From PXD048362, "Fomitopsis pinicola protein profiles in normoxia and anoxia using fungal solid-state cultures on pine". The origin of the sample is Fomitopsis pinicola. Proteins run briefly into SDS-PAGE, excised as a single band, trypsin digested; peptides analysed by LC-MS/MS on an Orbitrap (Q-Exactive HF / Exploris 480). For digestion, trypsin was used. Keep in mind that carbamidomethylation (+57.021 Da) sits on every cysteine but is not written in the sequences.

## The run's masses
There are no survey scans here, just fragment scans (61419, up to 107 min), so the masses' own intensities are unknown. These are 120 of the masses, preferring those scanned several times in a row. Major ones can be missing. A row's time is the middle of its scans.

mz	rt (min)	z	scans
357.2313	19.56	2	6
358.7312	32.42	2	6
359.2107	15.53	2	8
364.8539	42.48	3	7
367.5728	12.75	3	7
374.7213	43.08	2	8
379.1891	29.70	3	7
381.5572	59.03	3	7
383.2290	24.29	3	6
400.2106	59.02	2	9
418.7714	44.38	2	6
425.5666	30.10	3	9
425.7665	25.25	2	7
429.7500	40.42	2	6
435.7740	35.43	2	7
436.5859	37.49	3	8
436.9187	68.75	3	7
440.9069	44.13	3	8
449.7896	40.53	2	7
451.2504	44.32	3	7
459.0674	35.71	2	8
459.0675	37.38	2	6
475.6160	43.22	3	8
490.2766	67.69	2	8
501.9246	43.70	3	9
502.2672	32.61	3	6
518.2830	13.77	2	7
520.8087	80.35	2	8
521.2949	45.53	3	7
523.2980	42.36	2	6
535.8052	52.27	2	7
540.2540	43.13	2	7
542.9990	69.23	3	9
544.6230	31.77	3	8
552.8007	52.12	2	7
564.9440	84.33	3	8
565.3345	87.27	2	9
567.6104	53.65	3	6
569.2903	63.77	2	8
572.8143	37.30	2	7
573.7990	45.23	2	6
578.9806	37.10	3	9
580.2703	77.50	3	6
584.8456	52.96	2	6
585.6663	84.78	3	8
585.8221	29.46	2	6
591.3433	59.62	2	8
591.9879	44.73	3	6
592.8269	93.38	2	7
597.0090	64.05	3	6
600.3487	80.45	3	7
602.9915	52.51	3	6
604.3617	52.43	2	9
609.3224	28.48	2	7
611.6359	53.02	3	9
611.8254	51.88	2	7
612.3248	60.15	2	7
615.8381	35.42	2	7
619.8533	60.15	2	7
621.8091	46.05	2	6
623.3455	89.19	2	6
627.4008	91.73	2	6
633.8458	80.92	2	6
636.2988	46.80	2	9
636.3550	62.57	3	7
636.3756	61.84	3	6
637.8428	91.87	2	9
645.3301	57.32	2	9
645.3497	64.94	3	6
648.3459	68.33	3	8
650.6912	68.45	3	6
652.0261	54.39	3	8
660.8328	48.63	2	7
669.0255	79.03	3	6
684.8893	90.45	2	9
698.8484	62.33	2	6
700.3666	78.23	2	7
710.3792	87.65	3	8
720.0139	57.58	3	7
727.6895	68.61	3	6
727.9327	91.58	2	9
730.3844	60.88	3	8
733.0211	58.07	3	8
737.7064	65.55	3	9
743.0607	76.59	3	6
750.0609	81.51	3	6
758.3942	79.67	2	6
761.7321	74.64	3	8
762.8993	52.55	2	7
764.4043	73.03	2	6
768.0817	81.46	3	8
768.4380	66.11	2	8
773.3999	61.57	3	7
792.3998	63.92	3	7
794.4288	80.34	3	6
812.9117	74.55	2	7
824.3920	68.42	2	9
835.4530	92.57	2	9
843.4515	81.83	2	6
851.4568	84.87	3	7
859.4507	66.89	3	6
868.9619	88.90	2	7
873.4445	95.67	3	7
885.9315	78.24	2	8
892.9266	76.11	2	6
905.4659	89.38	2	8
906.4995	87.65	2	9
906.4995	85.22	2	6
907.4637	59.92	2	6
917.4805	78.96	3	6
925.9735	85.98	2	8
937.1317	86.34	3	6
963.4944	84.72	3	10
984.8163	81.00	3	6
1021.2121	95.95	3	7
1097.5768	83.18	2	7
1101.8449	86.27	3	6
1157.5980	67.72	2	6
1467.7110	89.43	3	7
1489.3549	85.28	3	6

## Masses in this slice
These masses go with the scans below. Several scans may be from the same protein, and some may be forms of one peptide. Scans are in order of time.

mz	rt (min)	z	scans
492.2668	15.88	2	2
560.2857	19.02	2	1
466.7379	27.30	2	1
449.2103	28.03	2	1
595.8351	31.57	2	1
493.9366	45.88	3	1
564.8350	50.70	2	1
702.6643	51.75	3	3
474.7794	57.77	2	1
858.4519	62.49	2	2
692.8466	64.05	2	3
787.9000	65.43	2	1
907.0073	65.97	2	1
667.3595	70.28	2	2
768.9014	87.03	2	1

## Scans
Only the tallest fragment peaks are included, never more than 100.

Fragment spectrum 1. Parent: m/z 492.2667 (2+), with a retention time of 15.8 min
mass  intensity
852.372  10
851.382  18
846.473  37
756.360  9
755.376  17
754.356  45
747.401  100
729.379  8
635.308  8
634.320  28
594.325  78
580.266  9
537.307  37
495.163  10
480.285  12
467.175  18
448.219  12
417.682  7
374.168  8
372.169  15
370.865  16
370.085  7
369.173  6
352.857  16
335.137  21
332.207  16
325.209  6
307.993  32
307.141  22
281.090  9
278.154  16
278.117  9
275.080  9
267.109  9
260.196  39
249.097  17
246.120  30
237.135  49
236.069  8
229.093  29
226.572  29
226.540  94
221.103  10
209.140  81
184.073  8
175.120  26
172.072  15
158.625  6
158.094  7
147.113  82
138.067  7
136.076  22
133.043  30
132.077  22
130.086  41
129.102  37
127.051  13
Sequences that fit:
  HVLSVGSER, probability 0.99
Source protein: Uncharacterized protein (FOMPIDRAFT_54144, S8FCH9, Fomitopsis schrenkii)
Matched peaks: 747.401 (y7) | 209.140 (a2) | 237.135 (b2) | 846.473 (y8) | 634.320 (y6) | 175.120 (y1) | 332.207 (b3-H2O) | 448.219 (y4) | 374.168 (y3-NH3) | 158.094 (y1-NH3)
Probable co-eluting peptide: GGNCGGGYIK (2+), giving 147.113 (y1) | 229.093 (b3) | 260.196 (y2) | 480.285 (y4) | 537.307 (y5) | 594.325 (y6) | 754.356 (y7)

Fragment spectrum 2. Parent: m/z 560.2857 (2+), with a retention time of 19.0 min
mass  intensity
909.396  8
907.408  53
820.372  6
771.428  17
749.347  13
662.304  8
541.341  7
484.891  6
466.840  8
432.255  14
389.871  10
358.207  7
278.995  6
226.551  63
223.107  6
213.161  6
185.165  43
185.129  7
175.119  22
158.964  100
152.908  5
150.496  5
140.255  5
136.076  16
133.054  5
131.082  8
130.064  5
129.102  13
Sequences that fit:
  LVSASDDGTVR, probability 0.99
Source protein: Uncharacterized protein (FOMPIDRAFT_54144, S8FCH9, Fomitopsis schrenkii)
Matched peaks: 907.408 (y9) | 185.165 (a2) | 175.119 (y1) | 432.255 (y4) | 749.347 (y7) | 662.304 (y6) | 358.207 (y3-NH3) | 213.161 (b2) | 820.372 (y8)

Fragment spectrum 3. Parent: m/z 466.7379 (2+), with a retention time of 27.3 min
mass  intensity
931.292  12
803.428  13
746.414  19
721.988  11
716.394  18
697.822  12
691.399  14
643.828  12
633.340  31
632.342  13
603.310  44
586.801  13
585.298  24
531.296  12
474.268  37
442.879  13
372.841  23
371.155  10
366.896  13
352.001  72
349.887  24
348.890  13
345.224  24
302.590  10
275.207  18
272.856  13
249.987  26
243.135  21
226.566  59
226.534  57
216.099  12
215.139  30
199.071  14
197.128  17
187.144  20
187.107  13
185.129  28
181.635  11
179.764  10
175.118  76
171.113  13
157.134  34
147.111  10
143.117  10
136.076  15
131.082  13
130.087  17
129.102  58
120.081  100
Sequences that fit:
  ESLEEAVR, probability 0.95
Source protein: asparagine synthase (glutamine-hydrolyzing) (FOMPIDRAFT_1154940, S8FYJ7, Fomitopsis schrenkii)
Matched peaks: 175.118 (y1) | 603.310 (y5) | 474.268 (y4) | 345.224 (y3) | 585.298 (y5-H2O) | 716.394 (y6) | 199.071 (b2-H2O) | 803.428 (y7)

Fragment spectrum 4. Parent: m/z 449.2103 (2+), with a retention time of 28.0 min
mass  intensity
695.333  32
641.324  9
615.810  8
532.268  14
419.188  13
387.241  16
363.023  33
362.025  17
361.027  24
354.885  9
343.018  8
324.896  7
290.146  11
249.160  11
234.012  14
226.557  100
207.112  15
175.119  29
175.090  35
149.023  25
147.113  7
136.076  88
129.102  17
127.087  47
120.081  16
Sequences that fit:
  AMYLEDR, probability 0.99
Source protein: Ras-domain-containing protein (DAEQUDRAFT_707060, A0A165RWY8, Daedalea quercina)
Matched peaks: 136.076 (imm. Y) | 175.090 (a2) | 695.333 (y5) | 175.119 (y1) | 532.268 (y4) | 419.188 (y3) | 290.146 (y2)

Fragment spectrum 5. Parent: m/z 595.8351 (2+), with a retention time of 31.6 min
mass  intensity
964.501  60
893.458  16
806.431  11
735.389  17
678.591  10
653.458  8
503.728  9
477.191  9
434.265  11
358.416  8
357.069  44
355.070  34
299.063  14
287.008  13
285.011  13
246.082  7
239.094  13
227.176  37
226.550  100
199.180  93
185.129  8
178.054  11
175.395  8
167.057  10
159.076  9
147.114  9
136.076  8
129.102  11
Sequences that fit:
  LIASASVDSTVK, probability 0.99
Source protein: Uncharacterized protein (FOMPIDRAFT_54144, S8FCH9, Fomitopsis schrenkii)
Matched peaks: 199.180 (a2) | 964.501 (y10) | 227.176 (b2) | 735.389 (y7) | 893.458 (y9) | 806.431 (y8) | 434.265 (y4) | 129.102 (y1-H2O) | 159.076 (AS internal) | 147.114 (y1) | 185.129 (IA internal)

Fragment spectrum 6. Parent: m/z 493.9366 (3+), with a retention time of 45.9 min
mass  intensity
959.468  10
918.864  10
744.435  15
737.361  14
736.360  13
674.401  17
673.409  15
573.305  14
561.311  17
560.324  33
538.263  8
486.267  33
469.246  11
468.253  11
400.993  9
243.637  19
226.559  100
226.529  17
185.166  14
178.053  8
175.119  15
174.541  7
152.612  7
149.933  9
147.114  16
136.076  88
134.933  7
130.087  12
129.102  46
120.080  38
Sequences that fit:
  KGGVFALAYSPAGNK, probability 0.90
Source protein: Uncharacterized protein (FOMPIDRAFT_54144, S8FCH9, Fomitopsis schrenkii)
Matched peaks: 136.076 (imm. Y) | 129.102 (y1-H2O) | 120.080 (imm. F) | 560.324 (b6) | 486.267 (y5) | 243.637 (y5²⁺) | 147.114 (y1) | 673.409 (b7) | 744.435 (b8) | 573.305 (y6) | 736.360 (y7) | 130.087 (y1-NH3) | 469.246 (y5-NH3)

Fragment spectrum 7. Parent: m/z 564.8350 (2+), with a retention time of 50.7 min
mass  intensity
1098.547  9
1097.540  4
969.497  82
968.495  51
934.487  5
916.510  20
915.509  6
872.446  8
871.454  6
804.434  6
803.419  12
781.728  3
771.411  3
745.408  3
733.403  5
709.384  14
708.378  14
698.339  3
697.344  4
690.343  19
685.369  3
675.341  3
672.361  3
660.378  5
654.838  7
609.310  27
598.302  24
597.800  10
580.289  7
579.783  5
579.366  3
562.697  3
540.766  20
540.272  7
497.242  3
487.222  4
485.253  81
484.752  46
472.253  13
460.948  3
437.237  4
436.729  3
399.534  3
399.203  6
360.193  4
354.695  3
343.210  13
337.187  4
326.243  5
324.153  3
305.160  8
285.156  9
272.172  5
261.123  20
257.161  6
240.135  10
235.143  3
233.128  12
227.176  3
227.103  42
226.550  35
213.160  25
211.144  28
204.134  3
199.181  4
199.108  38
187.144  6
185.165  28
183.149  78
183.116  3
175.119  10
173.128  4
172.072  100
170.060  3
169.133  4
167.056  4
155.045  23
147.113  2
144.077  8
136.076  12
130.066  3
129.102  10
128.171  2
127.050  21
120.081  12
Sequences that fit:
  IVLLGDQSVGK, probability 0.50
Source protein: Ras-domain-containing protein (DAEQUDRAFT_707060, A0A165RWY8, Daedalea quercina), if the peptide is right
Matched peaks: 185.165 (a2) | 213.160 (b2) | 916.510 (y9) | 690.343 (y7) | 803.419 (y8) | 129.102 (y1-H2O) | 326.243 (b3) | 204.134 (y2) | 147.113 (y1)
Probable co-eluting peptide: GNLPLPEPYVHEAPR (3+), giving 172.072 (b2) | 175.119 (y1) | 272.172 (y2) | 285.156 (b3) | 343.210 (y3) | 472.253 (y4) | 609.310 (y5) | 708.378 (y6) | 968.495 (y8) | 1097.540 (y9)

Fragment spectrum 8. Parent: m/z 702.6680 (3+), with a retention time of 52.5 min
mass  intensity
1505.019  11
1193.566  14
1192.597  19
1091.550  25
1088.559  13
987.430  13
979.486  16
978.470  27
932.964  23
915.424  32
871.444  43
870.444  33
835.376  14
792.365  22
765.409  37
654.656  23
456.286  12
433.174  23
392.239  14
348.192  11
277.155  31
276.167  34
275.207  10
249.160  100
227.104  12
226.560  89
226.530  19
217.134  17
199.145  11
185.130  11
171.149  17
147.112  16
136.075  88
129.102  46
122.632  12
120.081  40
Sequences that fit:
  YIAAGGEDHTISVWNTDTR, probability 0.90
Source protein: Uncharacterized protein (FOMPIDRAFT_54144, S8FCH9, Fomitopsis schrenkii)
Matched peaks: 249.160 (a2) | 136.075 (imm. Y) | 276.167 (y2) | 915.424 (y17²⁺) | 277.155 (b2) | 978.470 (y8) | 1091.550 (y9) | 792.365 (y6) | 1192.597 (y10) | 835.376 (y15-H2O²⁺) | 348.192 (b3) | 185.130 (IA internal)

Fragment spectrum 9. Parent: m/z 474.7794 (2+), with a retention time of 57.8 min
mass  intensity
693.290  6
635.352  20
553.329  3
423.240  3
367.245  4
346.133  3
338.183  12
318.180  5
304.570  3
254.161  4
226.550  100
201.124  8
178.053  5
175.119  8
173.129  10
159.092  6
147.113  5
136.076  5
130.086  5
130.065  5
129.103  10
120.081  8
Sequences that fit:
  SLIPSYIR, probability 0.50
Source protein: Ras-domain-containing protein (DAEQUDRAFT_707060, A0A165RWY8, Daedalea quercina), if the peptide is right
Matched peaks: 635.352 (y5) | 173.129 (a2) | 201.124 (b2) | 175.119 (y1) | 318.180 (y5²⁺) | 136.076 (imm. Y)

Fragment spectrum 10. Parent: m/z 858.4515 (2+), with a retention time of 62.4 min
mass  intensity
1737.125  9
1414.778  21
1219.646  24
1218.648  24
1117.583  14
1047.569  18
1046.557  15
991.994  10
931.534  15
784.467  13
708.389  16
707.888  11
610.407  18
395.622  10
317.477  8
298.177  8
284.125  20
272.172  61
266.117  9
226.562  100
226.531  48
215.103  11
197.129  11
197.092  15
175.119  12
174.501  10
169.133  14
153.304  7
Sequences that fit:
  (+42.01)-ATSPVTADFSSPPLKR, probability 0.99
Source protein: Ras-domain-containing protein (DAEQUDRAFT_707060, A0A165RWY8, Daedalea quercina)
Matched peaks: 1219.646 (y11+i) | 1218.648 (y11) | 1414.778 (y13) | 284.125 (b3-H2O) | 1047.569 (y9+i) | 610.407 (y5) | 708.389 (y13²⁺+i) | 1046.557 (y9) | 931.534 (y8) | 197.092 (b2-H2O) | 1117.583 (y10) | 784.467 (y7) | 175.119 (y1) | 707.888 (y13²⁺) | 215.103 (b2) | 298.177 (PVT internal)

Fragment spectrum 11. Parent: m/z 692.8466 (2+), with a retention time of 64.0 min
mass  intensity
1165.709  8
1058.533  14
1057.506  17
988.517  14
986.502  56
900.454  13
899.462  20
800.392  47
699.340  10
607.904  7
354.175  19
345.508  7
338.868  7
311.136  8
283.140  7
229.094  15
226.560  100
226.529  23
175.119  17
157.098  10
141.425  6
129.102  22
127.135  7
Sequences that fit:
  VGGNASVTEFFTR, probability 0.99
Source protein: Arf-GAP domain-containing protein (FOMPIDRAFT_1025735, S8F123, Fomitopsis schrenkii)
Matched peaks: 986.502 (y8) | 800.392 (y6) | 129.102 (a2) | 899.462 (y7) | 175.119 (y1) | 229.094 (GGN internal) | 699.340 (y5) | 157.098 (b2) | 311.136 (b4-NH3)

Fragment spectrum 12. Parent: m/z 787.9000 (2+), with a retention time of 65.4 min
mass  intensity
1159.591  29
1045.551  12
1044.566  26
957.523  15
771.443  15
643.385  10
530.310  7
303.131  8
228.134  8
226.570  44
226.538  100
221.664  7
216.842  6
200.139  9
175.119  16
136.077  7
Sequences that fit:
  STNLDSWQLNQLR, probability 0.99
Source protein: Arf-GAP domain-containing protein (FOMPIDRAFT_1025735, S8F123, Fomitopsis schrenkii)
Matched peaks: 1159.591 (y9) | 1044.566 (y8) | 175.119 (y1) | 771.443 (y6) | 957.523 (y7) | 643.385 (y5) | 303.131 (b3) | 530.310 (y4)

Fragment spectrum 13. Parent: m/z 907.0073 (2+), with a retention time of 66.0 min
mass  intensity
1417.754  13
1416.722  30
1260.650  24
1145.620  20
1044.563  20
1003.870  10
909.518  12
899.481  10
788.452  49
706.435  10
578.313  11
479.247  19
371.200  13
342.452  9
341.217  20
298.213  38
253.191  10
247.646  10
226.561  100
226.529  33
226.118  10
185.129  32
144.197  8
Sequences that fit:
  LAIVGVDTGAQPIVSTSGK, probability 0.99
Source protein: asparagine synthase (glutamine-hydrolyzing) (FOMPIDRAFT_1154940, S8FYJ7, Fomitopsis schrenkii)
Matched peaks: 788.452 (y8) | 298.213 (b3) | 185.129 (b2) | 1416.722 (y15) | 1260.650 (y13) | 1044.563 (y11) | 341.217 (AIVG internal) | 1145.620 (y12) | 479.247 (y5) | 578.313 (y6) | 899.481 (y9-NH3) | 226.118 (QP internal)

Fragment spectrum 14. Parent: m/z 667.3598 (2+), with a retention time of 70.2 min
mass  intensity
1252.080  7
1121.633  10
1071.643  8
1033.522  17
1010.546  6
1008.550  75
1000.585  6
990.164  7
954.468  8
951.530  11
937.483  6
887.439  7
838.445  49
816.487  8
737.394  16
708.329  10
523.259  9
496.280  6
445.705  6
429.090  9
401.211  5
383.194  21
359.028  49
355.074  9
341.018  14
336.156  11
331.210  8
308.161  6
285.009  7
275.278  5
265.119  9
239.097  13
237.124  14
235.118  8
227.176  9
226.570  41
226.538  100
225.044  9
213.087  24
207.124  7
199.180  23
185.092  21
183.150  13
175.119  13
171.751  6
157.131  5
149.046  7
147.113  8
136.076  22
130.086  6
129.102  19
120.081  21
Sequences that fit:
  DPIGITTLYQGR, probability 0.99
Source protein: asparagine synthase (glutamine-hydrolyzing) (FOMPIDRAFT_1154940, S8FYJ7, Fomitopsis schrenkii)
Matched peaks: 1008.550 (y9) | 838.445 (y7) | 213.087 (b2) | 136.076 (imm. Y) | 185.092 (a2) | 383.194 (b4) | 737.394 (y6) | 175.119 (y1) | 951.530 (y8) | 1121.633 (y10) | 523.259 (y4) | 308.161 (b3-H2O) | 496.280 (b5)

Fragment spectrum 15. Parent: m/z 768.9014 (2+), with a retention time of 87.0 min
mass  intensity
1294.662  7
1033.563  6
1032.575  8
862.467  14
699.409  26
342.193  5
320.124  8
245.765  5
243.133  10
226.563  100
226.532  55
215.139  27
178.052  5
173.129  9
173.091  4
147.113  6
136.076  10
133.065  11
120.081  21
Sequences that fit:
  EIFDGLYPLEAAAK, probability 0.90
Source protein: asparagine synthase (glutamine-hydrolyzing) (FOMPIDRAFT_1154940, S8FYJ7, Fomitopsis schrenkii)
Matched peaks: 215.139 (a2) | 699.409 (y7) | 120.081 (imm. F) | 862.467 (y8) | 136.076 (imm. Y) | 243.133 (b2) | 1032.575 (y10) | 320.124 (FDG internal) | 1294.662 (y12) | 147.113 (y1)

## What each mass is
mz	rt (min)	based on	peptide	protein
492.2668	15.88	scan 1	HVLSVGSER	Uncharacterized protein (S8FCH9)
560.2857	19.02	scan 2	LVSASDDGTVR	Uncharacterized protein (S8FCH9)
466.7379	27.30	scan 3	ESLEEAVR	asparagine synthase (glutamine-hydrolyzing) (S8FYJ7)
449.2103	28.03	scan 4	AMYLEDR	Ras-domain-containing protein (A0A165RWY8)
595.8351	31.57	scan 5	LIASASVDSTVK	Uncharacterized protein (S8FCH9)
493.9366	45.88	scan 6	KGGVFALAYSPAGNK	Uncharacterized protein (S8FCH9)
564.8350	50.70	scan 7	IVLLGDQSVGK (uncertain)	Ras-domain-containing protein (A0A165RWY8), if the peptide is right
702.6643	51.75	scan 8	YIAAGGEDHTISVWNTDTR	Uncharacterized protein (S8FCH9)
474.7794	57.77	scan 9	SLIPSYIR (uncertain)	Ras-domain-containing protein (A0A165RWY8), if the peptide is right
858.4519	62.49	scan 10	(+42.01)-ATSPVTADFSSPPLKR	Ras-domain-containing protein (A0A165RWY8)
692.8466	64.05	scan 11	VGGNASVTEFFTR	Arf-GAP domain-containing protein (S8F123)
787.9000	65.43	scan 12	STNLDSWQLNQLR	Arf-GAP domain-containing protein (S8F123)
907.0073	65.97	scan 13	LAIVGVDTGAQPIVSTSGK	asparagine synthase (glutamine-hydrolyzing) (S8FYJ7)
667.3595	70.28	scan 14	DPIGITTLYQGR	asparagine synthase (glutamine-hydrolyzing) (S8FYJ7)
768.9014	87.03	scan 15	EIFDGLYPLEAAAK	asparagine synthase (glutamine-hydrolyzing) (S8FYJ7)

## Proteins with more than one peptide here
- Scans 1, 2, 5, 6 and 8: 5 peptides of Uncharacterized protein (FOMPIDRAFT_54144, S8FCH9, Fomitopsis schrenkii). These scans cover residues 255-269, 353-364, 479-487, 521-539 and 564-574 of its 591 residues.
- Scans 3, 13, 14 and 15: 4 peptides of asparagine synthase (glutamine-hydrolyzing) (FOMPIDRAFT_1154940, S8FYJ7, Fomitopsis schrenkii). These scans cover residues 50-68, 140-151, 223-230 and 556-569 of its 605 residues.
- Scans 4 and 10: 2 peptides of Ras-domain-containing protein (DAEQUDRAFT_707060, A0A165RWY8, Daedalea quercina). These scans cover residues 2-17 and 58-64 of its 213 residues. Scans 7 and 9 may belong here too.
- Scans 11 and 12: 2 peptides of Arf-GAP domain-containing protein (FOMPIDRAFT_1025735, S8F123, Fomitopsis schrenkii). These scans cover residues 64-76 and 80-92 of its 478 residues.